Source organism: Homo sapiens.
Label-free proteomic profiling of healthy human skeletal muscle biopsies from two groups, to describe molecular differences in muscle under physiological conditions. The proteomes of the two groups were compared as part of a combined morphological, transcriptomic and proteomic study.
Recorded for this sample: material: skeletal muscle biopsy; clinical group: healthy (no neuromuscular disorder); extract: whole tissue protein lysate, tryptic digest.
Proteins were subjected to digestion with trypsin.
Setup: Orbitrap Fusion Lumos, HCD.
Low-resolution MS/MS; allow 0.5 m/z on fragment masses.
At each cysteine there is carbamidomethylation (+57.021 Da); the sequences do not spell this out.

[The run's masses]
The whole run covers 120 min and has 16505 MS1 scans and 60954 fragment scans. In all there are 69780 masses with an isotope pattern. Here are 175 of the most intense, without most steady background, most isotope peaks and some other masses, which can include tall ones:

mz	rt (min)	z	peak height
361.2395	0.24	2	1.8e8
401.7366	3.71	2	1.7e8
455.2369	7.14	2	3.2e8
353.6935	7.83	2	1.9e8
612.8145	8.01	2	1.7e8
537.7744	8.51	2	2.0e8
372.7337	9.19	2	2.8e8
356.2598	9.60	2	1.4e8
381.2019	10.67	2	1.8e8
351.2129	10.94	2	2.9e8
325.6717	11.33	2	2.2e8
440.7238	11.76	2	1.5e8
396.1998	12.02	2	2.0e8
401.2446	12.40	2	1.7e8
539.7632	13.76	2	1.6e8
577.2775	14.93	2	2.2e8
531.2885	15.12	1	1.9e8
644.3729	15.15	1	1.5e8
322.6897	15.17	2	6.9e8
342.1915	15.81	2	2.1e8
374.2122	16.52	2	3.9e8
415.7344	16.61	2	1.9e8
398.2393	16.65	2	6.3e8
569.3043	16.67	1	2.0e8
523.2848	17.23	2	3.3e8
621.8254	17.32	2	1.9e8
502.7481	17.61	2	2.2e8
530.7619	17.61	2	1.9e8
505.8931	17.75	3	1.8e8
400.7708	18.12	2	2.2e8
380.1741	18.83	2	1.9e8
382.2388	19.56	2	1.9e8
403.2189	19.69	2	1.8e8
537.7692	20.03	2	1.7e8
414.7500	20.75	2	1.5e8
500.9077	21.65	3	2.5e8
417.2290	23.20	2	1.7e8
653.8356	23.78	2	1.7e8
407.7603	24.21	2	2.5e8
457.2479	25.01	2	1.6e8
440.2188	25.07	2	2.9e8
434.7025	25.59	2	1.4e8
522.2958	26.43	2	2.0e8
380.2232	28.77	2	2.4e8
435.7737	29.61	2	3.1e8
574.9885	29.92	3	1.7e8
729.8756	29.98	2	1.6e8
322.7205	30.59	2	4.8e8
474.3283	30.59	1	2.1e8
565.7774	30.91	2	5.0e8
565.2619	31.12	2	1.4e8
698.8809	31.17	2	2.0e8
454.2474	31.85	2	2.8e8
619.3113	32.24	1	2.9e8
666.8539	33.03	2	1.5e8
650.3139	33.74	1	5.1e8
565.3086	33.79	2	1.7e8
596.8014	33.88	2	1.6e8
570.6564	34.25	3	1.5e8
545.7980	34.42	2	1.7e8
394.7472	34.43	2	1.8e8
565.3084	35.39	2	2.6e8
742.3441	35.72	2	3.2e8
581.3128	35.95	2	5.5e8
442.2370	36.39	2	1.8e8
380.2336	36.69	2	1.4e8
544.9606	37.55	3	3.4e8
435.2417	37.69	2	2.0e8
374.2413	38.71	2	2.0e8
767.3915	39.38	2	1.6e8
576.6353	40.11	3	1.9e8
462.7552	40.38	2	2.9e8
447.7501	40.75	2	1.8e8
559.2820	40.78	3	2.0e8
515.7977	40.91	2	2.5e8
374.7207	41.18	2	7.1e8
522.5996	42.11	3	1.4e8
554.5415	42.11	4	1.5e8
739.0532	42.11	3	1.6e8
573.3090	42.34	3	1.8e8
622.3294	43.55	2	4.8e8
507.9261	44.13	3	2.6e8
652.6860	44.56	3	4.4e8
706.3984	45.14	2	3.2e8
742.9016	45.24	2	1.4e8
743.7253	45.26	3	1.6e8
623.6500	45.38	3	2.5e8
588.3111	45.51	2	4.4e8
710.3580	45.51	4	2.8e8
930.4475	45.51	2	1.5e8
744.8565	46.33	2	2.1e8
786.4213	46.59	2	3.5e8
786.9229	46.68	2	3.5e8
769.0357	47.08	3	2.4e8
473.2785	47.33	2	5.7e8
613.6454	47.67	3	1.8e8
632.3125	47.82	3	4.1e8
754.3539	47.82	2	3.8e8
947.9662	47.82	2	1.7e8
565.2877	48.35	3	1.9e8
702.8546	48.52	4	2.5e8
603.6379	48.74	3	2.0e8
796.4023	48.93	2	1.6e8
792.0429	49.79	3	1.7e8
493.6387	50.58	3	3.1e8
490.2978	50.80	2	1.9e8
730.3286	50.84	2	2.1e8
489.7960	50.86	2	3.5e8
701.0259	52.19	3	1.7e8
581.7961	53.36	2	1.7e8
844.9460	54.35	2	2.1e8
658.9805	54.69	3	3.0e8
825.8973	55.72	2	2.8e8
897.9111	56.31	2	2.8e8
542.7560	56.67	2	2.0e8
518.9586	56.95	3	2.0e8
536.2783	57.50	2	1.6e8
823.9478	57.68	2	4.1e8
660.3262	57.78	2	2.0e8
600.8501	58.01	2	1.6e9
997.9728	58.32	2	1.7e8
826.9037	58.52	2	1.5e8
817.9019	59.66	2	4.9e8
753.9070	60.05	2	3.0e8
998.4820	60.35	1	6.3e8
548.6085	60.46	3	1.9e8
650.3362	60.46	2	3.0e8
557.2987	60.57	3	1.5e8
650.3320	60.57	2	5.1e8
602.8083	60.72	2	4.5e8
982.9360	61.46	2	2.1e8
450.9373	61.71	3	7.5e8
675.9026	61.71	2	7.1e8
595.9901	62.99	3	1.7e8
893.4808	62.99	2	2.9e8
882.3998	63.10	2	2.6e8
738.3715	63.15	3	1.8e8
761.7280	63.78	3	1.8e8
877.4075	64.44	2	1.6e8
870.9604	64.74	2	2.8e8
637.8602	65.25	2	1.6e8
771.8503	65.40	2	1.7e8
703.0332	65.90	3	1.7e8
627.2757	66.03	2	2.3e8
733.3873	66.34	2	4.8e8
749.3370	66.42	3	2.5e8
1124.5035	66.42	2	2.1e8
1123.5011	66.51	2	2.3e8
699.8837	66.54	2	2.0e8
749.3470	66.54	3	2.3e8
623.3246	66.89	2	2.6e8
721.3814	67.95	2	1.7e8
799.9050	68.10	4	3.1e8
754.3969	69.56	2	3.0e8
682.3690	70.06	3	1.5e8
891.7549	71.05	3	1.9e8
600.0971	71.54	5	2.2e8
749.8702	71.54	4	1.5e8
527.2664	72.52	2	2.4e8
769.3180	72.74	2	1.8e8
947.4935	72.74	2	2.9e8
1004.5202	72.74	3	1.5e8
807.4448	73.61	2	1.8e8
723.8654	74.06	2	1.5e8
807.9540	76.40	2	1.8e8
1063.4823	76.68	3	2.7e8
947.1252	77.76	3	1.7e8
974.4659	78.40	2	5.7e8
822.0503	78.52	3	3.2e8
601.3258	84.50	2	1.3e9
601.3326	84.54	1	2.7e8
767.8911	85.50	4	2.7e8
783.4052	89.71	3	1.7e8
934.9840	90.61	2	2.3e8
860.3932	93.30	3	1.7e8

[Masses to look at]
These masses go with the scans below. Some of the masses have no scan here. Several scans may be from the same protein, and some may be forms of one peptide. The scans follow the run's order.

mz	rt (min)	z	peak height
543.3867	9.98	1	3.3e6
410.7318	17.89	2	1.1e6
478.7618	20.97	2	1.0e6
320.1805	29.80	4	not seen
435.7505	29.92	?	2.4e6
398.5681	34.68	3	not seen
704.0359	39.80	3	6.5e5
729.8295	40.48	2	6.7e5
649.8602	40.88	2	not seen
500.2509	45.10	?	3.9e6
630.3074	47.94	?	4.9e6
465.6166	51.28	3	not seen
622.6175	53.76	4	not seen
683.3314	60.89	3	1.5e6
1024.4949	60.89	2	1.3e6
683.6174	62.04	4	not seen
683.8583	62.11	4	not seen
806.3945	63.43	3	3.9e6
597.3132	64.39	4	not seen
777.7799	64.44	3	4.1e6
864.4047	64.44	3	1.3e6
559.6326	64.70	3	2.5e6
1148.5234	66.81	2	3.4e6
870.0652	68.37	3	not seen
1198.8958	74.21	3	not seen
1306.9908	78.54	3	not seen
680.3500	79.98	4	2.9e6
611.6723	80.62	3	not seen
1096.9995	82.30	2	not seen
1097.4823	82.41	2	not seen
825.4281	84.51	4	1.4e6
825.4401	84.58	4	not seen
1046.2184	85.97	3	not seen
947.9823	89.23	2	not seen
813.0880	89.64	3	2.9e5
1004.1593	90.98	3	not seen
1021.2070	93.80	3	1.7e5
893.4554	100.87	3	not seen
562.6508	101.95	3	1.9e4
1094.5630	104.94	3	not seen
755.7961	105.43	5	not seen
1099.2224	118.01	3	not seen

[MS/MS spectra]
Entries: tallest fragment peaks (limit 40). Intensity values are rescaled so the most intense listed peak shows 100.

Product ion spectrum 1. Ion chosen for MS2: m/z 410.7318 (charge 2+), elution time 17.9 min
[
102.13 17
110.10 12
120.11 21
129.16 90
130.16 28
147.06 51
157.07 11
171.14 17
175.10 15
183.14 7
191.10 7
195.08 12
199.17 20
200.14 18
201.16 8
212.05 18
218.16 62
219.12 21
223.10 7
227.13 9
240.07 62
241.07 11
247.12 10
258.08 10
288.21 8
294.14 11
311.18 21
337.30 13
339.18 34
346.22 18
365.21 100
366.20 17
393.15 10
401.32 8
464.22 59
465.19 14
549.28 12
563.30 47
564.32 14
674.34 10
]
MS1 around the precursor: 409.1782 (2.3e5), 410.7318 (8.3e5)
What it could be:
* EQVVFAK | 0.99
From: a variant or close relative of Obscurin (OBSCN, Q5VST9)
Explained peaks:
y1: 147.06
y2: 218.16
y3: 365.21
y4: 464.22
y5: 563.30
y6²⁺: 346.22
b2: 258.08
b6: 674.34
b2-H2O: 240.07
b3-H2O: 339.18
imm F: 120.11
y3 13C: 366.20
y4 13C: 465.19
y5 13C: 564.32

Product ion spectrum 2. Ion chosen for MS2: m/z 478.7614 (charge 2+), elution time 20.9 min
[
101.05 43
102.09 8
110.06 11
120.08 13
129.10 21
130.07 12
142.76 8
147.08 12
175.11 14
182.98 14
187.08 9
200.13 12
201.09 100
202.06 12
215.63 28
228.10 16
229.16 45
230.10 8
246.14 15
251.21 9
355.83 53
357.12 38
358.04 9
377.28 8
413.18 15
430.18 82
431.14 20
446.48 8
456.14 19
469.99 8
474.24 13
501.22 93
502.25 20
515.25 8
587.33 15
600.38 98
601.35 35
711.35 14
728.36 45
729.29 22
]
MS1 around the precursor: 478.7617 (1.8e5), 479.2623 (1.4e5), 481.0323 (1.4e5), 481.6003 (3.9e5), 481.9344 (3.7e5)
What it could be:
* DLQVAPGTR | 0.99
From: Obscurin (OBSCN, Q5VST9)
Explained peaks:
y1: 175.11
y4: 430.18
y4²⁺: 215.63
y5: 501.22
y5²⁺: 251.21
y6: 600.38
y7: 728.36
b2: 229.16
b3: 357.12
b4: 456.14
y4-NH3: 413.18
y7-NH3: 711.35
a2: 201.09
p-H2O²⁺: 469.99
b3 13C: 358.04
y4 13C: 431.14
y5 13C: 502.25
y6 13C: 601.35
y7 13C: 729.29

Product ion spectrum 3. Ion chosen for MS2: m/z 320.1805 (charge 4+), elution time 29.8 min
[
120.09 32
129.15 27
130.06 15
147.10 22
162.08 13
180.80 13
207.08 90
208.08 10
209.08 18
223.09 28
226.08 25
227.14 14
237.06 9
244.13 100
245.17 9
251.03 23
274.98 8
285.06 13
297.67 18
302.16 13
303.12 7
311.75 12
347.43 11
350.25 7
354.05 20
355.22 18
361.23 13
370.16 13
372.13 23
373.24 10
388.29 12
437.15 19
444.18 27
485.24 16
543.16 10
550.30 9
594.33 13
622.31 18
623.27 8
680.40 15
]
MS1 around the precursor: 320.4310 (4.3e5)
What it could be:
* LSFHLHVAEPK | 0.99
From: Obscurin (OBSCN, Q5VST9)
Explained peaks:
y1: 147.10
y2: 244.13
y3: 373.24
y4: 444.18
y6: 680.40
b4: 485.24
imm F: 120.09

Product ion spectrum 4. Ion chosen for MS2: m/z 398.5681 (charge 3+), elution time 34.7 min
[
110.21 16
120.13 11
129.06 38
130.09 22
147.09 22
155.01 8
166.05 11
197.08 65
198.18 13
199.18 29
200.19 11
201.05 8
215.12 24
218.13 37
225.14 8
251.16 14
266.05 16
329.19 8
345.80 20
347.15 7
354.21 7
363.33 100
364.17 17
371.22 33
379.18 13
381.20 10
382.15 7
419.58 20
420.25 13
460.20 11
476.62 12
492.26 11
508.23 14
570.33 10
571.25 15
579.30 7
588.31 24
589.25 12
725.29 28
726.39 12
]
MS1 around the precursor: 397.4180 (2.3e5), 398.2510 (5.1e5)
What it could be:
* ELLIHQLEAK | 0.99
From: Obscurin (OBSCN, Q5VST9)
Explained peaks:
y1: 147.09
y2: 218.13
y3: 347.15
y4: 460.20
y5: 588.31
y6: 725.29
y6²⁺: 363.33
y7²⁺: 419.58
y8²⁺: 476.62
y1-H2O: 129.06
y3-H2O: 329.19
y6-H2O²⁺: 354.21
b2-H2O: 225.14
a2: 215.12
imm H: 110.21
y5 13C: 589.25
y6 13C: 726.39

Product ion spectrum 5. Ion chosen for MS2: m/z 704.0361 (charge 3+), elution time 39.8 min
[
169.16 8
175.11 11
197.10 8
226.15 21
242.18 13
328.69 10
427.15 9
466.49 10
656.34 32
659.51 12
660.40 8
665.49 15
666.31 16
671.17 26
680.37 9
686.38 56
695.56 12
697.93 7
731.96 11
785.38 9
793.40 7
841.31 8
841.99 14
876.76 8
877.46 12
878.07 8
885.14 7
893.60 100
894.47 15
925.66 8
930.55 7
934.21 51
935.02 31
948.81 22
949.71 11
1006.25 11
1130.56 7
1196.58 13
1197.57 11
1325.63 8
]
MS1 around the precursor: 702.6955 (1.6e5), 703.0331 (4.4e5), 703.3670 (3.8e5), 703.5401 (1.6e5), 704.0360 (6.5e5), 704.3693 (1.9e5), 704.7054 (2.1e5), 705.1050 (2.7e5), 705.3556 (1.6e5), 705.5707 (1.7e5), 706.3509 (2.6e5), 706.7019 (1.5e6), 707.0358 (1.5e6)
What it could be:
* VPQPLLHEGPEQEPEAIAR | 0.99
From: Obscurin (OBSCN, Q5VST9)
Explained peaks:
y1: 175.11
y6: 656.34
y6²⁺: 328.69
y11: 1196.58
y13²⁺: 731.96
y16²⁺: 893.60
y18²⁺: 1006.25
y18³⁺: 671.17
b2: 197.10
b15²⁺: 841.31
b16²⁺: 876.76
a2: 169.16
y7 or b7: 785.38
p-H2O³⁺: 697.93

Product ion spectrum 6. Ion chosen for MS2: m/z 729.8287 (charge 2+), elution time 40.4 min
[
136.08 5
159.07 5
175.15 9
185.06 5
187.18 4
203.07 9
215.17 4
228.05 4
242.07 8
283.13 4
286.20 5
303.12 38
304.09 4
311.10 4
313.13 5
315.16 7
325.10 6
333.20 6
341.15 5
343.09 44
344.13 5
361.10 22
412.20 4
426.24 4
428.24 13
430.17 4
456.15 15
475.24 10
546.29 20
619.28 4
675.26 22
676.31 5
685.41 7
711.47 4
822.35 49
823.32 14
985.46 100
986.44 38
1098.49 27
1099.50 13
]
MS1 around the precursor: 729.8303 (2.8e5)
What it could be:
* DSGTIYFEAGDQR | 0.99
From: Obscurin (OBSCN, Q5VST9)
Explained peaks:
y1: 175.15
y2: 303.12
y4: 475.24
y5: 546.29
y6: 675.26
y7: 822.35
y8: 985.46
y9: 1098.49
b2: 203.07
b4: 361.10
y2-NH3: 286.20
b2-H2O: 185.06
b3-H2O: 242.07
b4-H2O: 343.09
b5-H2O: 456.15
b6-H2O: 619.28
a4: 333.20
imm Y: 136.08
y6 13C: 676.31
y7 13C: 823.32
y8 13C: 986.44
y9 13C: 1099.50

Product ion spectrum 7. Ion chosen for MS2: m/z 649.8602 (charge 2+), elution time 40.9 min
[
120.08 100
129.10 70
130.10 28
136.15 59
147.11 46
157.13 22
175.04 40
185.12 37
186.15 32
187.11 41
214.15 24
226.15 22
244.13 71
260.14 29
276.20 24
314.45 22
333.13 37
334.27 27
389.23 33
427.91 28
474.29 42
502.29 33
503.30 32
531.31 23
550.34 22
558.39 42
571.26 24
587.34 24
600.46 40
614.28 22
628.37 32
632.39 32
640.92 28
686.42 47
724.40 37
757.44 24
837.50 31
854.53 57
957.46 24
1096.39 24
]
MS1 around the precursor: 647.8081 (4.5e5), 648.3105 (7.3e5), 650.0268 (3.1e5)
What it could be:
* VSFQLHITEPK | 0.99
From: Obscurin (OBSCN, Q5VST9)
Explained peaks:
y1: 147.11
y2: 244.13
y4: 474.29
y5: 587.34
y6: 724.40
y7: 837.50
y10²⁺: 600.46
b2: 187.11
y1-H2O: 129.10
y2-H2O: 226.15
p-H2O²⁺: 640.92
imm F: 120.08

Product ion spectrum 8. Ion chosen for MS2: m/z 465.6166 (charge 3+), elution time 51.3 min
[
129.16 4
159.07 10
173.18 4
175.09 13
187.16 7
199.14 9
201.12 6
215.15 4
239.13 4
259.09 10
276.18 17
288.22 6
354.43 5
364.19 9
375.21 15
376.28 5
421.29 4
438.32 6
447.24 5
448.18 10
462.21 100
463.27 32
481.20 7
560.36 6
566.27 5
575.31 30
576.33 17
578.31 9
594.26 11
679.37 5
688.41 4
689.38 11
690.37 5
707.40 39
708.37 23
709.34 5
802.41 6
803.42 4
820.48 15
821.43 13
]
What it could be:
* ILHTLEIISVTR | 0.99
From: Obscurin (OBSCN, Q5VST9)
Explained peaks:
y1: 175.09
y2: 276.18
y3: 375.21
y4: 462.21
y5: 575.31
y5²⁺: 288.22
y6: 688.41
b3: 364.19
b5: 578.31
b6: 707.40
b6²⁺: 354.43
b7: 820.48
y2-NH3: 259.09
b4-H2O: 447.24
b4-NH3: 448.18
b6-H2O: 689.38
b7-H2O: 802.41
a2: 199.14
y3 13C: 376.28
y4 13C: 463.27
b6-H2O 13C: 690.37
b6 13C: 708.37

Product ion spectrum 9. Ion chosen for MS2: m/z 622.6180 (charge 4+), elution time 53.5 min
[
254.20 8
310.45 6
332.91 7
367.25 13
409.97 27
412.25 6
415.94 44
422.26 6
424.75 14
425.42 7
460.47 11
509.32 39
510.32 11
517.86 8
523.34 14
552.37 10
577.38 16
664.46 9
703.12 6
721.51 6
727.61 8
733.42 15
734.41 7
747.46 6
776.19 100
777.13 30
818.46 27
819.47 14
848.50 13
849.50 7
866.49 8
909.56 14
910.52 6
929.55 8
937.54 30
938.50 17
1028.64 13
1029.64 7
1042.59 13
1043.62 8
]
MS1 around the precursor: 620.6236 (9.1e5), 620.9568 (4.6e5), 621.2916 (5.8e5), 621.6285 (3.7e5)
What it could be:
* RPIPISTTAPPVQTPLPVIPHQK | 0.99
From: LIM domain-binding protein 3 (LDB3, O75112)
Explained peaks:
y3: 412.25
y4: 509.32
y7: 818.46
y7²⁺: 409.97
y9: 1028.64
y13²⁺: 727.61
y14²⁺: 776.19
b2: 254.20
b3: 367.25
b5: 577.38
b6: 664.46
b6²⁺: 332.91
b8: 866.49
b9: 937.54
b7-H2O: 747.46
b8-H2O: 848.50
a9: 909.56
b10²⁺ or y14³⁺: 517.86
y4 13C: 510.32
y7 13C: 819.47
b9 13C: 938.50

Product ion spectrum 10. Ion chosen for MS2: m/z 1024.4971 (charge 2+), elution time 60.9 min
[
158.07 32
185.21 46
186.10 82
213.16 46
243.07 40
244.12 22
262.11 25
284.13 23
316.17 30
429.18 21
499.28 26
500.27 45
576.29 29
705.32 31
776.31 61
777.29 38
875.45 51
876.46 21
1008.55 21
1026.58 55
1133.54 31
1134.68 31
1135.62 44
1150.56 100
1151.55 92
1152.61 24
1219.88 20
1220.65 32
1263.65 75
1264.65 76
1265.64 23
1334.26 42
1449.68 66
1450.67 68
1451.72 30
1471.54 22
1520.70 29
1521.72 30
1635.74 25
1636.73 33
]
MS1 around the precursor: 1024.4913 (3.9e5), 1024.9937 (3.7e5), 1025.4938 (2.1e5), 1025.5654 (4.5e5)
What it could be:
* VLAEDAGEIQFVAENAESR | 0.99
From: Obscurin (OBSCN, Q5VST9)
Explained peaks:
y2: 262.11
y5: 576.29
y6: 705.32
y7: 776.31
y8: 875.45
y10: 1150.56
y11: 1263.65
y13: 1449.68
y14: 1520.70
y15: 1635.74
b2: 213.16
b3: 284.13
b10: 1026.58
y1-NH3: 158.07
y10-NH3: 1133.54
b10-H2O: 1008.55
a2: 185.21
a5: 500.27
y7 13C: 777.29
y8 13C: 876.46
y10 13C: 1151.55
y13 13C: 1450.67
y14 13C: 1521.72

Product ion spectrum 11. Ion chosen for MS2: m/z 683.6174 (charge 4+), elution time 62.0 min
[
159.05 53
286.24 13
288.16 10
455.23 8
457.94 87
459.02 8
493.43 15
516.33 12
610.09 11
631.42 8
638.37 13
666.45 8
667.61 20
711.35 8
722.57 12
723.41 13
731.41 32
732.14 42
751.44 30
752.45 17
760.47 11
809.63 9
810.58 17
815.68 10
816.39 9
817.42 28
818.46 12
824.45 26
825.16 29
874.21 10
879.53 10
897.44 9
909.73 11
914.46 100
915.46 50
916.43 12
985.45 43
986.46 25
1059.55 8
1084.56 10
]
What it could be:
* ERPAAIIKPLEDQWVAPGEDVELR | 0.99
From: Obscurin (OBSCN, Q5VST9)
Explained peaks:
y2: 288.16
y4: 516.33
y5: 631.42
y6: 760.47
y7: 817.42
y8: 914.46
y8²⁺: 457.94
y9: 985.45
y9²⁺: 493.43
y10: 1084.56
b2: 286.24
b6: 638.37
b7: 751.44
b8: 879.53
b11²⁺: 610.09
b12²⁺: 667.61
b13²⁺: 731.41
b14²⁺: 824.45
b15²⁺: 874.21
b16²⁺: 909.73
y8-NH3: 897.44
b13-H2O²⁺: 722.57
a7: 723.41
b14-H2O²⁺ or b22³⁺: 815.68
y22³⁺ or b14-NH3²⁺: 816.39
imm W: 159.05
b7 13C: 752.45
y7 13C: 818.46
y8 13C: 915.46

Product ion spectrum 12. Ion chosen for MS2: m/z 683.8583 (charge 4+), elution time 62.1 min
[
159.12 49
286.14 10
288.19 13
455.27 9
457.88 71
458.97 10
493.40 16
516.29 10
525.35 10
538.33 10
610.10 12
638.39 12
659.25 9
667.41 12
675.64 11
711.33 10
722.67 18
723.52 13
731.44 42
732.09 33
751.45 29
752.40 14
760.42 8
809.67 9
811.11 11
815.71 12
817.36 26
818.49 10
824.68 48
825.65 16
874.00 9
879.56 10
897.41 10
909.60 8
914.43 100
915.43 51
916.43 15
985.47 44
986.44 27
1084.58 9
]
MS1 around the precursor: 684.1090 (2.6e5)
What it could be:
* ERPAAIIKPLEDQWVAPGEDVELR picked at isotope +1 | 0.85
* ERPAAIIKPLEDQ[Deamidated]WVAPGEDVELR | 0.05
From: Obscurin (OBSCN, Q5VST9)
Explained peaks for the leading candidate:
y2: 288.19
y4: 516.29
y6: 760.42
y7: 817.36
y8: 914.43
y8²⁺: 457.88
y9: 985.47
y9²⁺: 493.40
y10: 1084.58
b2: 286.14
b5: 525.35
b6: 638.39
b7: 751.45
b8: 879.56
b11²⁺: 610.10
b12²⁺: 667.41
b13²⁺: 731.44
b14²⁺: 824.68
b15²⁺: 874.00
b16²⁺: 909.60
y8-NH3: 897.41
b22³⁺ or b14-H2O²⁺: 815.71
imm W: 159.12
b7 13C: 752.40
y7 13C: 818.49
y8 13C: 915.43

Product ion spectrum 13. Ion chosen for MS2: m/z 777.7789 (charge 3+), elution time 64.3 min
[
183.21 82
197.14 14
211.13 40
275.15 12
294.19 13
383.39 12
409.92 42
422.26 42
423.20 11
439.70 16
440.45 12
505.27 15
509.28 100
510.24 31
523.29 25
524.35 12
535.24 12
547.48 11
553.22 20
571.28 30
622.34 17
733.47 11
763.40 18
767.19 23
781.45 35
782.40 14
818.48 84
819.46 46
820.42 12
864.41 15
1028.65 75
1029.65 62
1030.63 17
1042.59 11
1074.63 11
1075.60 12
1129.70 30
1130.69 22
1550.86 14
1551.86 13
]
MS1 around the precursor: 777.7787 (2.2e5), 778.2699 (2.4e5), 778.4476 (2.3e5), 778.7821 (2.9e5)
Compared with scan 9, this peptide measures about 156.13 Da lighter. Shared peaks include that scan's y4, y7, y7²⁺ and y9. Moved by the same mass: scan 9's b3 to 211.13 (b2 here), b9 to 781.45 (b8 here).
What it could be:
* PIPISTTAPPVQTPLPVIPHQK | 0.90
From: LIM domain-binding protein 3 (LDB3, O75112)
Explained peaks:
y2: 275.15
y4: 509.28
y5: 622.34
y7: 818.48
y7²⁺: 409.92
y9: 1028.65
y10: 1129.70
y14: 1550.86
b2: 211.13
b8: 781.45
b9²⁺: 439.70
b11: 1074.63
y14-H2O²⁺: 767.19
b8-H2O: 763.40
a2: 183.21
y4 13C: 510.24
b8 13C: 782.40
y7 13C: 819.46
y9 13C: 1029.65
y10 13C: 1130.69
y14 13C: 1551.86

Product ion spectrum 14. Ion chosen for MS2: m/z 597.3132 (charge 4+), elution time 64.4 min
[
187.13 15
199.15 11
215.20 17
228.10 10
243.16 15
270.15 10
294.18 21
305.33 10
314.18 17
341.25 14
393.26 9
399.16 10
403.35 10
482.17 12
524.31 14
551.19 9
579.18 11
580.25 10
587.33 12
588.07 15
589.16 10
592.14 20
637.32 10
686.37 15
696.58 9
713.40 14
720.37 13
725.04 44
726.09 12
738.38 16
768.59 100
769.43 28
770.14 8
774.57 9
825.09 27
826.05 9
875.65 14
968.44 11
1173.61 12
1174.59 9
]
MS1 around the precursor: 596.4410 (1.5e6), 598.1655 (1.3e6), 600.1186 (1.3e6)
What it could be:
* GPMHTLTLSGLRPEDSGLMVFK | 0.90
From: Obscurin (OBSCN, Q5VST9)
Explained peaks:
y2: 294.18
y3: 393.26
y12²⁺: 696.58
y13²⁺: 725.04
y14²⁺: 768.59
y15²⁺: 825.09
b7: 738.38
b7-H2O: 720.37
y4 or b5: 524.31
y5 or b6: 637.32
y16²⁺ or b17²⁺: 875.65

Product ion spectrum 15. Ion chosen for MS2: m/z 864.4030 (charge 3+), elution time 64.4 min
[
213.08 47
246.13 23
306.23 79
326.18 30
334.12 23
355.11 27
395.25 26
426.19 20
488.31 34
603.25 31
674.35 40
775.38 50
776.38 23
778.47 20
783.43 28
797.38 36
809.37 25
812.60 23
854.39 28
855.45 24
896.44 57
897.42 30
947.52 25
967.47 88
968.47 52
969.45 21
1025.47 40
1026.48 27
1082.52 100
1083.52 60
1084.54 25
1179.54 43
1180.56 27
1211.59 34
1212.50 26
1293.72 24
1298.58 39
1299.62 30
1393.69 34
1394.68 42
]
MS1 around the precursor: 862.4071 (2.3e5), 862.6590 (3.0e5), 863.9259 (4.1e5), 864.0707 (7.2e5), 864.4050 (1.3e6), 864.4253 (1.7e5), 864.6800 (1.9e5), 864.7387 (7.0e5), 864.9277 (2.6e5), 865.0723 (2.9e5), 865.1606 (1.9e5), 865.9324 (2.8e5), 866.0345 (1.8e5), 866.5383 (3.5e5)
What it could be:
* LPQEAEEVAPDLSEGYSTADELAR picked at isotope +1 | 0.75
* LPQ[Deamidated]EAEEVAPDLSEGYSTADELAR | 0.05
From: Obscurin (OBSCN, Q5VST9), if the peptide is right
Explained peaks for the leading candidate:
y2: 246.13
y4: 488.31
y5: 603.25
y6: 674.35
y7: 775.38
y9: 1025.47
y10: 1082.52
y11: 1211.59
y12: 1298.58
y15²⁺: 812.60
b7: 797.38
b8: 896.44
b9: 967.47
b11: 1179.54
b15²⁺: 783.43
y7 13C: 776.38
b9 13C: 968.47
y10 13C: 1083.52
b11 13C: 1180.56
y11 13C: 1212.50
y12 13C: 1299.62

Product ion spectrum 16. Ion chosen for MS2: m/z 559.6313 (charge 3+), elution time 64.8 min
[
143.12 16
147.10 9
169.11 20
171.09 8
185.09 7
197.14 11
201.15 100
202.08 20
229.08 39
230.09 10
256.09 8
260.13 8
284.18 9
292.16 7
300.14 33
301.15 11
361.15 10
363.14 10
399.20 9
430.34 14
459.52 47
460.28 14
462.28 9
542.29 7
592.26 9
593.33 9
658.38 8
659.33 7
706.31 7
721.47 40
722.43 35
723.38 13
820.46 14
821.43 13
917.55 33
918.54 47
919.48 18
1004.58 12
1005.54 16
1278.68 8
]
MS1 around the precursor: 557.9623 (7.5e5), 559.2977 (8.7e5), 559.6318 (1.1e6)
What it could be:
* DLAVDSASPVYQ[Deamidated]AVIK | 0.55
* DLAVDSASPVYQAVIK picked at isotope +1 | 0.40
From: LIM domain-binding protein 3 (LDB3, O75112)
Explained peaks for the leading candidate:
y1: 147.10
y2: 260.13
y4: 430.34
y6: 722.43
y7: 821.43
y8: 918.54
y8²⁺: 459.52
y9: 1005.54
y12: 1278.68
b2: 229.08
b3: 300.14
b4: 399.20
y5-NH3: 542.29
a2: 201.15
y6 13C: 723.38
y8 13C: 919.48

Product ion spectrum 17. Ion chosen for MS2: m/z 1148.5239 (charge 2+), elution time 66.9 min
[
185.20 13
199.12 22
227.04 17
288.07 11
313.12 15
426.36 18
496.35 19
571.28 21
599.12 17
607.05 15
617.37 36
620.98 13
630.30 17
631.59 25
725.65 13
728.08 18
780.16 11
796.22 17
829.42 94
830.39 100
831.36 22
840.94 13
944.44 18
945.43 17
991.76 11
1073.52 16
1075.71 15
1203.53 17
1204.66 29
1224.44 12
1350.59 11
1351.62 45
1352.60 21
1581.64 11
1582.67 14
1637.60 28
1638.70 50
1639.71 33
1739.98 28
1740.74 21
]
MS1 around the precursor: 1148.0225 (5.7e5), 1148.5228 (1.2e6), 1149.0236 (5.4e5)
What it could be:
* ILAQMTGTEFMQ[Deamidated]DPDEEALR | 0.98
From: LIM domain-binding protein 3 (LDB3, O75112)
Explained peaks:
y2: 288.07
y5: 617.37
y7: 829.42
y8: 944.44
y9: 1073.52
y10: 1204.66
y11: 1351.62
y13: 1581.64
y14: 1638.70
b4: 426.36
a2: 199.12
a6: 630.30
y13 13C: 1582.67
y14 13C: 1639.71

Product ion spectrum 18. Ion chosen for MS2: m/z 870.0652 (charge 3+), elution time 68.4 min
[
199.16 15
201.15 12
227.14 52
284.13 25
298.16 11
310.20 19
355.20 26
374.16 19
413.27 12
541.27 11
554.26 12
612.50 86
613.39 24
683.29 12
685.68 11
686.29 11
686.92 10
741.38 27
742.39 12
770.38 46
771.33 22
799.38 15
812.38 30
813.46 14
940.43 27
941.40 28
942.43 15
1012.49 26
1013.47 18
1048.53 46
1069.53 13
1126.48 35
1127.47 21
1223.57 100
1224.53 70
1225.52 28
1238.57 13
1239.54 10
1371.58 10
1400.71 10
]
What it could be:
* LSPEWGAAEAPEFPGEAVSEDEYK | 0.99
From: Obscurin (OBSCN, Q5VST9)
Explained peaks:
y2: 310.20
y4: 554.26
y5: 683.29
y6: 770.38
y8: 940.43
y9: 1069.53
y10: 1126.48
y11: 1223.57
y11²⁺: 612.50
y12²⁺: 686.29
b2: 201.15
b3: 298.16
b7: 741.38
b8: 812.38
b9: 941.40
b10: 1012.49
b12: 1238.57
b7 13C: 742.39
y6 13C: 771.33
b8 13C: 813.46
b9 13C: 942.43
b10 13C: 1013.47
y10 13C: 1127.47
y11 13C: 1224.53
b12 13C: 1239.54

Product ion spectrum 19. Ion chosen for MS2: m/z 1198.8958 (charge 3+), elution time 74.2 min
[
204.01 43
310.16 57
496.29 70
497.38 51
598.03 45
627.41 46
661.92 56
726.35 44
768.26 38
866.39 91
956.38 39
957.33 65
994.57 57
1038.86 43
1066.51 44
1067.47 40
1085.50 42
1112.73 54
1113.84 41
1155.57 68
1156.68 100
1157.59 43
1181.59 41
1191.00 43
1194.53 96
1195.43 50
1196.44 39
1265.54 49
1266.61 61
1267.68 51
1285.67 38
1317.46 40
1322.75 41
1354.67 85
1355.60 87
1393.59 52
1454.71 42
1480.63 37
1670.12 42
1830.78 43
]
What it could be:
* DQVAHSEVQAEAGASATLSCEVAQAQTEVMWYK | 0.90
From: Obscurin (OBSCN, Q5VST9)
Explained peaks:
y2: 310.16
y3: 496.29
y4: 627.41
y5: 726.35
y7: 956.38
y9: 1155.57
y11: 1354.67
b8: 866.39
b9: 994.57
b11: 1194.53
b11²⁺: 598.03
b13²⁺: 661.92
b14: 1393.59
b15: 1480.63
b23²⁺: 1156.68
b12 or y23²⁺: 1265.54
b11 13C: 1195.43
y11 13C: 1355.60

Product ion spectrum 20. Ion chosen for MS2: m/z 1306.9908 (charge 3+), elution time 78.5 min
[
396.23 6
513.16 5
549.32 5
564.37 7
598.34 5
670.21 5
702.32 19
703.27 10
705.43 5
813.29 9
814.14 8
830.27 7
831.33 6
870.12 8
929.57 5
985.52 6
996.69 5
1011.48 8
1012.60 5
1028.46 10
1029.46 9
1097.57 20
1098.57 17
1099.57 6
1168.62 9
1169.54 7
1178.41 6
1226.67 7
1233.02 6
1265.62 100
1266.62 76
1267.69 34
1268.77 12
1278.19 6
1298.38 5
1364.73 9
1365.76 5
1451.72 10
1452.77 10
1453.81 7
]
What it could be:
* Q[Deamidated]KGDTPASATAPTEAAQIISAAGDTLSVPAPAVQPEESLK | 0.25
* QKGDTPASATAPTEAAQIISAAGDTLSVPAPAVQPEESLK picked at isotope +1 | 0.25
* QKGDTPASATAPTEAAQ[Deamidated]IISAAGDTLSVPAPAVQPEESLK | 0.20
* QKGDTPASATAPTEAAQIISAAGDTLSVPAPAVQ[Deamidated]PEESLK | 0.05
From: MICOS complex subunit MIC60 (IMMT, Q16891), if the peptide is right
Explained peaks for the leading candidate:
y6: 702.32
y7: 830.27
y8: 929.57
y10: 1097.57
y10²⁺: 549.32
y11: 1168.62
y12: 1265.62
y13: 1364.73
y14: 1451.72
b27²⁺: 1278.19
y7-NH3: 813.29
b5-H2O: 513.16
b11-H2O: 1011.48
y6 13C: 703.27
b11-H2O 13C: 1012.60
y10 13C: 1098.57
y11 13C: 1169.54
y12 13C: 1266.62
y13 13C: 1365.76
y14 13C: 1452.77

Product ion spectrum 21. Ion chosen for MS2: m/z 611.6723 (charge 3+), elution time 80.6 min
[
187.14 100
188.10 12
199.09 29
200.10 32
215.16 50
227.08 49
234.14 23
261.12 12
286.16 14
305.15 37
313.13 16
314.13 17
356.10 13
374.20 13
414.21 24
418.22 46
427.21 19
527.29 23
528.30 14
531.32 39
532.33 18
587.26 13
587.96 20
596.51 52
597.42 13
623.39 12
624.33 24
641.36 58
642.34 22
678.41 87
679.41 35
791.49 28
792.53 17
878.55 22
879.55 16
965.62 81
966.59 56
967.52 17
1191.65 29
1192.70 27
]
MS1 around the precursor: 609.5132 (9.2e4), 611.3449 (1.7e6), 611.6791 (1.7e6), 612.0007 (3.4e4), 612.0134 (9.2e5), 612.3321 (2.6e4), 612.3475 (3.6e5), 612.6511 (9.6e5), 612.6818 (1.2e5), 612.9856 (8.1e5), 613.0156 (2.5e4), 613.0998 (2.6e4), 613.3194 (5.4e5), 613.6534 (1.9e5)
What it could be:
* TLAQLN[Deamidated]PESSLFIIASK | 0.50
* TLAQLNPESSLFIIASK picked at isotope +1 | 0.15
* TLAQ[Deamidated]LNPESSLFIIASK | 0.10
From: Glucose-6-phosphate isomerase (GPI, P06744), if the peptide is right
Explained peaks for the leading candidate:
y2: 234.14
y3: 305.15
y4: 418.22
y5: 531.32
y6: 678.41
y7: 791.49
y8: 878.55
y9: 965.62
y11: 1191.65
y11²⁺: 596.51
b2: 215.16
b3: 286.16
b4: 414.21
b5: 527.29
b6-H2O: 624.33
a2: 187.14
y5 13C: 532.33
y6 13C: 679.41
y7 13C: 792.53
y9 13C: 966.59
y11 13C: 1192.70

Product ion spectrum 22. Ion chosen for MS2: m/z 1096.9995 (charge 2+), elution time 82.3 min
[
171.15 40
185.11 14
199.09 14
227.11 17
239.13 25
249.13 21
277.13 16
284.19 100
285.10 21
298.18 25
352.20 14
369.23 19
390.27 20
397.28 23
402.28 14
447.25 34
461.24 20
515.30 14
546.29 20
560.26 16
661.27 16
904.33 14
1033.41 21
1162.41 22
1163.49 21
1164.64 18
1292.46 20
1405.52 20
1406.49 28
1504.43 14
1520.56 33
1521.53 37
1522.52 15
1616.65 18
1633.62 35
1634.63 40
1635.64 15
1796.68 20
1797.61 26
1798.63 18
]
What it could be:
* VALLYLDNEEEENDGHWF | 0.90
From: Synemin (SYNM, O15061)
Explained peaks:
y2: 352.20
y4: 546.29
y5: 661.27
y7: 904.33
y8: 1033.41
y9: 1162.41
y11: 1405.52
y12: 1520.56
y13: 1633.62
y14: 1796.68
b2: 171.15
b3: 284.19
b4: 397.28
b5: 560.26
y13-NH3: 1616.65
a4: 369.23
y12 13C: 1521.53
y13 13C: 1634.63
y14 13C: 1797.61

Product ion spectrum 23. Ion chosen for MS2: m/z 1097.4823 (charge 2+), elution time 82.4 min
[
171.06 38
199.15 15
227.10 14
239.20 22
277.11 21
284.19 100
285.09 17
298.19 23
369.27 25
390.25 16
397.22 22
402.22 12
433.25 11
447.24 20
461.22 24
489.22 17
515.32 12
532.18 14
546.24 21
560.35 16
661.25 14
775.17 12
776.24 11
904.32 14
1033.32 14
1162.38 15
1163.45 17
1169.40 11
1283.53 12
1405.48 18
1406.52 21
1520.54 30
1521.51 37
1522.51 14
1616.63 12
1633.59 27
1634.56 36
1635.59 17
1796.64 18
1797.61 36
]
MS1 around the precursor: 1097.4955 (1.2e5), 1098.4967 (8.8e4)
Compared with scan 22, the neutral mass is about 0.97 Da heavier. The peaks in common include scan 22's b3, b4, b5, y4, y5, y7, y8 and y9.
What it could be:
* VALLYLDN[Deamidated]EEEENDGHWF | 0.75
* VALLYLDNEEEENDGHWF picked at isotope +1 | 0.05
* VALLYLDNEEEEN[Deamidated]DGHWF | 0.05
From: Synemin (SYNM, O15061)
Explained peaks for the leading candidate:
y3: 489.22
y4: 546.24
y5: 661.25
y6: 775.17
y7: 904.32
y8: 1033.32
y9: 1162.38
y11: 1406.52
y12: 1521.51
y13: 1634.56
y14: 1797.61
b2: 171.06
b3: 284.19
b4: 397.22
b5: 560.35
y13-H2O: 1616.63
a4: 369.27
y12 13C: 1522.51
y13 13C: 1635.59

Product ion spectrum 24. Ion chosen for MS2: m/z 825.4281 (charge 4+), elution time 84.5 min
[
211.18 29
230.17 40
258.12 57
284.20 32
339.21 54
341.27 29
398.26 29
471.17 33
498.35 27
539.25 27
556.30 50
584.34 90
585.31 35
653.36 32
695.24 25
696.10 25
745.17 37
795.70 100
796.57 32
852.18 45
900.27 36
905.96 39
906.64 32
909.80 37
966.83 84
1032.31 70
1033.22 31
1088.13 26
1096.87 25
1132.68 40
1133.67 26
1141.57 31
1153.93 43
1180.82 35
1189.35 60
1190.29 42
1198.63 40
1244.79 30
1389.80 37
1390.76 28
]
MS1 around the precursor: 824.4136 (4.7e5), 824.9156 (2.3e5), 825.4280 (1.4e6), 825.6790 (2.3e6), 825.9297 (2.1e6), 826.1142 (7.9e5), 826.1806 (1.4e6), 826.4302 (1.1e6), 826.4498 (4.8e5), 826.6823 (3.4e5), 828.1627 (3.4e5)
What it could be:
* WALGGVPLQANEMNDITVEQGTLHLLTLHK | 0.90
From: Obscurin (OBSCN, Q5VST9)
Explained peaks:
y2: 284.20
y4: 498.35
y10: 1132.68
y12: 1389.80
y12²⁺: 695.24
y13²⁺: 745.17
y14²⁺: 795.70
y15²⁺: 852.18
y16²⁺: 909.80
y17²⁺: 966.83
y18²⁺: 1032.31
y19²⁺: 1096.87
y20²⁺: 1153.93
y21²⁺: 1189.35
b2: 258.12
b6: 584.34
b7²⁺: 341.27
a2: 230.17
b17²⁺ or y24³⁺: 905.96
b6 13C: 585.31
y10 13C: 1133.67
y12 13C: 1390.76

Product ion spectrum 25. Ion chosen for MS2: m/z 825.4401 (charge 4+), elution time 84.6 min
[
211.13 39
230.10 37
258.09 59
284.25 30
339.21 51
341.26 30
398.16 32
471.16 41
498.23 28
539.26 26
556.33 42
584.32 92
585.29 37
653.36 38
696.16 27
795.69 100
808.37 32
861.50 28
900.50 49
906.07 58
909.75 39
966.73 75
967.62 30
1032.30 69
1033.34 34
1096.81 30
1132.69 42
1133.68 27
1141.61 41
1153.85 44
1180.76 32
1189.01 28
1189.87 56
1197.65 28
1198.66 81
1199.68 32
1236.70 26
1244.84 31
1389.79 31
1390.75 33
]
The same precursor as scan 24 and at about the same time. Shared peaks include that scan's y12, y14²⁺, y16²⁺, y17²⁺, y18²⁺, y19²⁺, y20²⁺ and y21²⁺.
What it could be:
* WALGGVPLQANEMNDITVEQGTLHLLTLHK | 0.90
From: Obscurin (OBSCN, Q5VST9)
Explained peaks:
y2: 284.25
y4: 498.23
y7: 861.50
y10: 1132.69
y12: 1389.79
y14²⁺: 795.69
y16²⁺: 909.75
y17²⁺: 966.73
y18²⁺: 1032.30
y19²⁺: 1096.81
y20²⁺: 1153.85
y21²⁺: 1189.01
b2: 258.09
b6: 584.32
b12: 1236.70
a2: 230.10
b17²⁺ or y24³⁺: 906.07
b6 13C: 585.29
y10 13C: 1133.68
y12 13C: 1390.75

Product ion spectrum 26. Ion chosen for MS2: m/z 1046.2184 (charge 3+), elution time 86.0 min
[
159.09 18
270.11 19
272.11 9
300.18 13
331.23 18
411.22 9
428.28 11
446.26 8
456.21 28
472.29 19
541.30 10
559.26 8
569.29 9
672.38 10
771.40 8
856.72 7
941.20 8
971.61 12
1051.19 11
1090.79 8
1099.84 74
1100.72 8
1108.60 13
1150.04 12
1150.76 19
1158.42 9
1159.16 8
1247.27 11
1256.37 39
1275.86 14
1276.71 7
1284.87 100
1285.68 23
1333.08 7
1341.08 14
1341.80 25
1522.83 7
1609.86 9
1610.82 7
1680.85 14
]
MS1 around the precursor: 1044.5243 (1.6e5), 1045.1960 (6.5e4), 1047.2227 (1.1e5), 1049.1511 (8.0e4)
What it could be:
* GVLWIGPDTPGYTVASSAQQHSLVLLDVGR | 0.99
From: Obscurin (OBSCN, Q5VST9)
Explained peaks:
y3: 331.23
y4: 446.26
y5: 559.26
y6: 672.38
y7: 771.40
y9: 971.61
y10: 1108.60
y14: 1522.83
y15: 1609.86
y16: 1680.85
y18²⁺: 941.20
y20²⁺: 1051.19
y21²⁺: 1099.84
y22²⁺: 1150.04
y24²⁺: 1256.37
y25²⁺: 1284.87
y25³⁺: 856.72
y26²⁺: 1341.08
b3: 270.11
b4: 456.21
b5: 569.29
y24-H2O²⁺: 1247.27
y4-H2O or a4: 428.28
y5-H2O or a5: 541.30
imm W: 159.09
y15 13C: 1610.82

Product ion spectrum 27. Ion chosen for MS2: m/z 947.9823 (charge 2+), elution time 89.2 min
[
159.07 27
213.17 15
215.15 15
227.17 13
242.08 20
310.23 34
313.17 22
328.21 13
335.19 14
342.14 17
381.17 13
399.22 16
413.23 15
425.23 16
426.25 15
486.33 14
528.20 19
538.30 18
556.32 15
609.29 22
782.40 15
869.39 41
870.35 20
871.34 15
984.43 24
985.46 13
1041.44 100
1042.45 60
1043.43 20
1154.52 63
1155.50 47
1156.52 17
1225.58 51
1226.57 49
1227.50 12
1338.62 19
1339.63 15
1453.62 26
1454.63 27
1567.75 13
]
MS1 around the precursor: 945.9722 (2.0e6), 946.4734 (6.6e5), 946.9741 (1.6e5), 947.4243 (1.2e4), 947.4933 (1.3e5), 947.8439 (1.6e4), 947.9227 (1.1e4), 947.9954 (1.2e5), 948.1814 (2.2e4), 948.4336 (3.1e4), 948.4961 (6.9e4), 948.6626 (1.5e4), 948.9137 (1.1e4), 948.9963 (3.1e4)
What it could be:
* LTILDLALGDSGQ[Deamidated]YVCR | 0.20
* LTILDLALGDSGQYVCR picked at isotope +1 | 0.10
From: Obscurin (OBSCN, Q5VST9), if the peptide is right
Explained peaks for the leading candidate:
y2: 335.19
y7: 870.35
y9: 1042.45
y10: 1155.50
y11: 1226.57
y12: 1339.63
y13: 1454.63
y14: 1567.75
b2: 215.15
b3: 328.21
b5: 556.32
b3-H2O: 310.23
b5-H2O: 538.30
a4: 413.23
y9 13C: 1043.43
y10 13C: 1156.52
y11 13C: 1227.50

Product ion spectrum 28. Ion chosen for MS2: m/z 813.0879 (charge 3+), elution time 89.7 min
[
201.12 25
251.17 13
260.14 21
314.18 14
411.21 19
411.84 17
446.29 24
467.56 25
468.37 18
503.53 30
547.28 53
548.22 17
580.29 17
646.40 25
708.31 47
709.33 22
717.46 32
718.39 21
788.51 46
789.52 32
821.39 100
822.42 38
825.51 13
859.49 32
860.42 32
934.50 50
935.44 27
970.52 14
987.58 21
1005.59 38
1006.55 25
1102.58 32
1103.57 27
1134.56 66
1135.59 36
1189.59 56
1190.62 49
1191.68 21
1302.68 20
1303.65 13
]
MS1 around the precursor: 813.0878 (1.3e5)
What it could be:
* LHEEAQLLAELSDQAAAVTWLK picked at isotope +1 | 0.55
* LHEEAQ[Deamidated]LLAELSDQAAAVTWLK | 0.15
* LHEEAQLLAELSDQ[Deamidated]AAAVTWLK | 0.10
From: Obscurin (OBSCN, Q5VST9), if the peptide is right
Explained peaks for the leading candidate:
y2: 260.14
y3: 446.29
y4: 547.28
y5: 646.40
y6: 717.46
y7: 788.51
y8: 859.49
y9: 987.58
y10: 1102.58
y11: 1189.59
y12: 1302.68
b2: 251.17
b5: 580.29
b6: 708.31
b7: 821.39
b7²⁺: 411.21
b8: 934.50
b9: 1005.59
b9²⁺: 503.53
b10: 1134.56
b16²⁺: 860.42
y9-NH3: 970.52
y4 13C: 548.22
b6 13C: 709.33
b7 13C: 822.42
b8 13C: 935.44
b9 13C: 1006.55
y10 13C: 1103.57
b10 13C: 1135.59
y11 13C: 1190.62
y12 13C: 1303.65

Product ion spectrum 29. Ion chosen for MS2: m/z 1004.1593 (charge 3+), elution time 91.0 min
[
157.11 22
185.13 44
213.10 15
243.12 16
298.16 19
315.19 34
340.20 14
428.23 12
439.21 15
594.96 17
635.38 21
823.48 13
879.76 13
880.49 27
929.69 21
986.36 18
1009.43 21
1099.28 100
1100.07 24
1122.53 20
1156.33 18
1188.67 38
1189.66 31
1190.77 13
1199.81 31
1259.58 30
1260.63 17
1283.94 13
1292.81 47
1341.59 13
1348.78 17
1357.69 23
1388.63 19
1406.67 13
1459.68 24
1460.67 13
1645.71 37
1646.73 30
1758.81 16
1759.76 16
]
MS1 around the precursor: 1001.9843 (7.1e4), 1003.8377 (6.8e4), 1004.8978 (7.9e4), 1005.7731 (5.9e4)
What it could be:
* ALLEGESNPEIVIWAEHVE[Methyl]NMPSEFR | 0.60
* ALLEGESNPEIVIWAE[Methyl]HVENMPSEFR | 0.05
From: Synemin (SYNM, O15061), if the peptide is right
Explained peaks for the leading candidate:
y5: 635.38
y7: 880.49
y9: 1122.53
y10: 1259.58
y11: 1388.63
y12: 1459.68
y13: 1645.71
y13²⁺: 823.48
y14: 1758.81
y14²⁺: 879.76
y15²⁺: 929.69
y18²⁺: 1099.28
y19²⁺: 1156.33
y20²⁺: 1199.81
y22²⁺: 1292.81
b2: 185.13
b3: 298.16
b21²⁺: 1188.67
a2 or y1-H2O: 157.11
y10 13C: 1260.63
y12 13C: 1460.67
y13 13C: 1646.73
y14 13C: 1759.76

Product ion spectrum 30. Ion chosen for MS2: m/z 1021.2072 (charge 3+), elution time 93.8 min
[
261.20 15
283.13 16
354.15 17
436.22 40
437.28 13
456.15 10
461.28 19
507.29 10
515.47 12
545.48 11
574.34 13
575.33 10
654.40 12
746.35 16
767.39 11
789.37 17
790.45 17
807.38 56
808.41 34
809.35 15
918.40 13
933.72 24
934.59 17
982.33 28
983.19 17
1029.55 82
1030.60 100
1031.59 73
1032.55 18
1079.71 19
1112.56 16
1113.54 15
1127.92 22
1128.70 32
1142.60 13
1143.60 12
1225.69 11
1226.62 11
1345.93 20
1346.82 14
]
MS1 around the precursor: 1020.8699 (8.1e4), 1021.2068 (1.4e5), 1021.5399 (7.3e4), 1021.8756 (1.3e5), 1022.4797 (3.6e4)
What it could be:
* AQTAPPLQPPPPPPALSEELPWGDLSLNK picked at isotope +1 | 0.90
From: Junctional sarcoplasmic reticulum protein 1 (JSRP1, Q96MG2)
Explained peaks:
y2: 261.20
y4: 461.28
y5: 574.34
y7: 746.35
y9: 1029.55
y9²⁺: 515.47
y10: 1142.60
y17²⁺: 933.72
y18²⁺: 982.33
y19²⁺: 1030.60
y21²⁺: 1127.92
b8: 807.38
b3-H2O: 283.13
b4-H2O: 354.15
b8-H2O: 789.37
b8 13C: 808.41
y10 13C: 1143.60

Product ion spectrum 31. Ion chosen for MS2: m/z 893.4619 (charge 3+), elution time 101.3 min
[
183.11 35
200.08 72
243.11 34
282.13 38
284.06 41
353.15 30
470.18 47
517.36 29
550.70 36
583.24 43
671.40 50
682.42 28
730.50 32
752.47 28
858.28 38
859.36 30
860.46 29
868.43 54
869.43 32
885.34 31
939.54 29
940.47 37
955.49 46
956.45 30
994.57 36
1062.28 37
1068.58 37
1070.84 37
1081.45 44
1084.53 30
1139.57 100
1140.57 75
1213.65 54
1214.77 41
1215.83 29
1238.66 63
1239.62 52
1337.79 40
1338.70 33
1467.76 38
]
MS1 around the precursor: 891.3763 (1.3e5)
What it could be:
* QVAAGEDVSLELEVVAEAGEVIWHK | 0.98
From: Obscurin (OBSCN, Q5VST9)
Explained peaks:
y2: 284.06
y3: 470.18
y4: 583.24
y5: 682.42
y7: 868.43
y8: 939.54
y9: 1068.58
y10: 1139.57
y11: 1238.66
y12: 1337.79
y17²⁺: 955.49
y19²⁺: 1062.28
b4-NH3: 353.15
b8-H2O: 752.47
b11-H2O: 1081.45
a2: 200.08
b13²⁺ or b7: 671.40
y7 13C: 869.43
y10 13C: 1140.57
y11 13C: 1239.62
y12 13C: 1338.70

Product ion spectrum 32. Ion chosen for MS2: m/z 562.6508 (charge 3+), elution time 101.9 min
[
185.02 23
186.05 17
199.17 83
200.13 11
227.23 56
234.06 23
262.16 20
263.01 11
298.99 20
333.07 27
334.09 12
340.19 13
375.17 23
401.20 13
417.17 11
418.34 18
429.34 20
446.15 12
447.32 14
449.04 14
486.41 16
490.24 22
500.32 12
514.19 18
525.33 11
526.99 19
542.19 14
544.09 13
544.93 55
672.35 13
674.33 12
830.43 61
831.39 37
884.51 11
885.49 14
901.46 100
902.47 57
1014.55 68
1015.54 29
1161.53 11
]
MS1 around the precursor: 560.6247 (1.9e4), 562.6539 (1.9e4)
What it could be:
* ILLANFLAQT[Dehydrated]EALMR | 0.55
* ILLANFLAQTE[Dehydrated]ALMR | 0.30
From: Glucose-6-phosphate isomerase (GPI, P06744)
Explained peaks for the leading candidate:
y4: 490.24
y7: 830.43
y8: 901.46
y9: 1014.55
y10: 1161.53
y12²⁺: 674.33
b2: 227.23
b3: 340.19
b5: 525.33
b6: 672.35
y3-H2O: 401.20
a2: 199.17
y7 13C: 831.39
y8 13C: 902.47
y9 13C: 1015.54

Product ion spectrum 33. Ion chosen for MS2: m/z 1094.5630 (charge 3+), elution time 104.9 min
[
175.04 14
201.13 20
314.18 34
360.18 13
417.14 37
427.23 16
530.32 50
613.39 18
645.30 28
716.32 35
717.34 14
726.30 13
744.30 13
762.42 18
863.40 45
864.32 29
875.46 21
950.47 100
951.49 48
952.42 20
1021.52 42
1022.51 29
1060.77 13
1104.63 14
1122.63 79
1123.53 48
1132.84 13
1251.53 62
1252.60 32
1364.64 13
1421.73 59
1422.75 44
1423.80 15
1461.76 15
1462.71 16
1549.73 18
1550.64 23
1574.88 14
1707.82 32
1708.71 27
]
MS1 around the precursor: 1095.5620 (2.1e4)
What it could be:
* EALISTFLQGTTQAISAQGLETASFADLGGQR | 0.99
From: Obscurin (OBSCN, Q5VST9)
Explained peaks:
y1: 175.04
y3: 360.18
y4: 417.14
y5: 530.32
y6: 645.30
y7: 716.32
y8: 863.40
y9: 950.47
y10: 1021.52
y11: 1122.63
y12: 1251.53
y13: 1364.64
y14: 1421.73
y15: 1549.73
y17: 1707.82
b2: 201.13
b3: 314.18
b4: 427.23
b7: 762.42
b8: 875.46
b14: 1461.76
b15: 1574.88
y11-H2O: 1104.63
b7-H2O: 744.30
y7 13C: 717.34
y8 13C: 864.32
y9 13C: 951.49
y10 13C: 1022.51
y11 13C: 1123.53
y12 13C: 1252.60
y14 13C: 1422.75
b14 13C: 1462.71
y17 13C: 1708.71

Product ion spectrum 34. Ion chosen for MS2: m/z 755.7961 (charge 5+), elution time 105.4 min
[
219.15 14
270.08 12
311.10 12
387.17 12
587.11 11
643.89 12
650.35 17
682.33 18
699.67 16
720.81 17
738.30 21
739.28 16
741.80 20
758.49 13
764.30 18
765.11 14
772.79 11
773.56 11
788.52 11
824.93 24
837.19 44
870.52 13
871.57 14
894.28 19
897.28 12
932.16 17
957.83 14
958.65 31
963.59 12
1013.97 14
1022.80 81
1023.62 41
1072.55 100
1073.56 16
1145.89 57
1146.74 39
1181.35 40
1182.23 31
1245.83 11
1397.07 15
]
What it could be:
* LSSVIQELLSSEQAFVEELQFLQSHHLQHLER | 0.90
From: Obscurin (OBSCN, Q5VST9)
Explained peaks:
y5: 682.33
y11²⁺: 699.67
y13²⁺: 837.19
y16²⁺: 1022.80
y17²⁺: 1072.55
y18²⁺: 1145.89
y18³⁺: 764.30
y19²⁺: 1181.35
y23²⁺: 1397.07
b4: 387.17
b8: 870.52
b12²⁺: 643.89
b3-H2O: 270.08

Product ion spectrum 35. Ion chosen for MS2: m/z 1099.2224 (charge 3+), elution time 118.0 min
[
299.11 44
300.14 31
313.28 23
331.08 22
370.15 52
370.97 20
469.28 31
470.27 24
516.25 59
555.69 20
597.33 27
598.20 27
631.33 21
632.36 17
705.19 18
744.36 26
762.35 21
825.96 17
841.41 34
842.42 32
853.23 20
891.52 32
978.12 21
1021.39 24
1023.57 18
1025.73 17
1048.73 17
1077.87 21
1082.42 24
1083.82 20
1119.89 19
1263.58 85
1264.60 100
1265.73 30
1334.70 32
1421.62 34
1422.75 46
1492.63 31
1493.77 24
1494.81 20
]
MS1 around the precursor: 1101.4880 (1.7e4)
What it could be:
* AVQAVEGGEVTFSVDLTVASAGEWFLDGQALK picked at isotope +1 | 0.90
From: Obscurin (OBSCN, Q5VST9)
Explained peaks:
y3: 331.08
y5: 516.25
y6: 631.33
y7: 744.36
y8: 891.52
y11: 1263.58
y12: 1334.70
y13: 1421.62
y14: 1492.63
b3: 299.11
b4: 370.15
b5: 469.28
b9: 841.41
y3-H2O: 313.28
b11-H2O: 1023.57
y14 13C: 1493.77

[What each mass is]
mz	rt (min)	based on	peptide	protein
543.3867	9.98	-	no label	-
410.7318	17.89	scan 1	EQVVFAK	a variant or close relative of OBSCN
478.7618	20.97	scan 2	DLQVAPGTR	OBSCN
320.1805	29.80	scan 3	LSFHLHVAEPK	OBSCN
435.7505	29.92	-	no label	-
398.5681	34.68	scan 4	ELLIHQLEAK	OBSCN
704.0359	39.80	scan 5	VPQPLLHEGPEQEPEAIAR	OBSCN
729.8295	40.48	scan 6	DSGTIYFEAGDQR	OBSCN
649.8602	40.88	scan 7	VSFQLHITEPK	OBSCN
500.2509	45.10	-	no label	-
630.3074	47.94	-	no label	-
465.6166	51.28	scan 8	ILHTLEIISVTR	OBSCN
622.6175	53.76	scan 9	RPIPISTTAPPVQTPLPVIPHQK	LDB3
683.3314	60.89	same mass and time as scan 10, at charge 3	VLAEDAGEIQFVAENAESR	OBSCN
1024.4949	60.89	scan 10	VLAEDAGEIQFVAENAESR	OBSCN
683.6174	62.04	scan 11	ERPAAIIKPLEDQWVAPGEDVELR	OBSCN
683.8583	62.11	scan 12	ERPAAIIKPLEDQWVAPGEDVELR picked at isotope +1	OBSCN
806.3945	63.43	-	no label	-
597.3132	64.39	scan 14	GPMHTLTLSGLRPEDSGLMVFK	OBSCN
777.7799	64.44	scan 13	PIPISTTAPPVQTPLPVIPHQK	LDB3
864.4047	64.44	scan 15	LPQEAEEVAPDLSEGYSTADELAR picked at isotope +1 (uncertain)	OBSCN, if the peptide is right
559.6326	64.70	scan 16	DLAVDSASPVYQ[Deamidated]AVIK (uncertain)	LDB3
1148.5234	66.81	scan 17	ILAQMTGTEFMQ[Deamidated]DPDEEALR	LDB3
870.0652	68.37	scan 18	LSPEWGAAEAPEFPGEAVSEDEYK	OBSCN
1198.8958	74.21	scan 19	DQVAHSEVQAEAGASATLSCEVAQAQTEVMWYK	OBSCN
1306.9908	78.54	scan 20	Q[Deamidated]KGDTPASATAPTEAAQIISAAGDTLSVPAPAVQPEESLK (only a guess)	IMMT, if the peptide is right
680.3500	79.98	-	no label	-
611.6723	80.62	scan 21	TLAQLN[Deamidated]PESSLFIIASK (only a guess)	GPI, if the peptide is right
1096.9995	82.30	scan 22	VALLYLDNEEEENDGHWF	SYNM
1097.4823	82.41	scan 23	VALLYLDN[Deamidated]EEEENDGHWF (modification uncertain)	SYNM
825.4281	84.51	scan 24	WALGGVPLQANEMNDITVEQGTLHLLTLHK	OBSCN
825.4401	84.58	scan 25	WALGGVPLQANEMNDITVEQGTLHLLTLHK	OBSCN
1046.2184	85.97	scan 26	GVLWIGPDTPGYTVASSAQQHSLVLLDVGR	OBSCN
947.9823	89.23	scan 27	LTILDLALGDSGQ[Deamidated]YVCR (only a guess)	OBSCN, if the peptide is right
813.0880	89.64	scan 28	LHEEAQLLAELSDQAAAVTWLK picked at isotope +1 (uncertain)	OBSCN, if the peptide is right
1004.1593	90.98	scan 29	ALLEGESNPEIVIWAEHVE[Methyl]NMPSEFR (uncertain)	SYNM, if the peptide is right
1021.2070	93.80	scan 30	AQTAPPLQPPPPPPALSEELPWGDLSLNK picked at isotope +1	JSRP1
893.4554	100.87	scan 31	QVAAGEDVSLELEVVAEAGEVIWHK	OBSCN
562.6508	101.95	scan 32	ILLANFLAQT[Dehydrated]EALMR (site uncertain)	GPI
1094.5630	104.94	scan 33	EALISTFLQGTTQAISAQGLETASFADLGGQR	OBSCN
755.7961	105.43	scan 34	LSSVIQELLSSEQAFVEELQFLQSHHLQHLER	OBSCN
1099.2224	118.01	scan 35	AVQAVEGGEVTFSVDLTVASAGEWFLDGQALK picked at isotope +1	OBSCN

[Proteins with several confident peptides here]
- Scans 1, 2, 3, 4, 5, 6, 7, 8, 10, 11, 12, 14, 18, 19, 24, 25, 26, 31, 33, 34 and 35: 19 peptides of Obscurin (OBSCN, Q5VST9) or of its close relatives. Scans 15, 27 and 28 may belong here too.
- Scans 9, 13, 16 and 17: 4 peptides of LIM domain-binding protein 3 (LDB3, O75112). These scans cover residues 85-107, 236-251 and 277-296 of its 727 residues.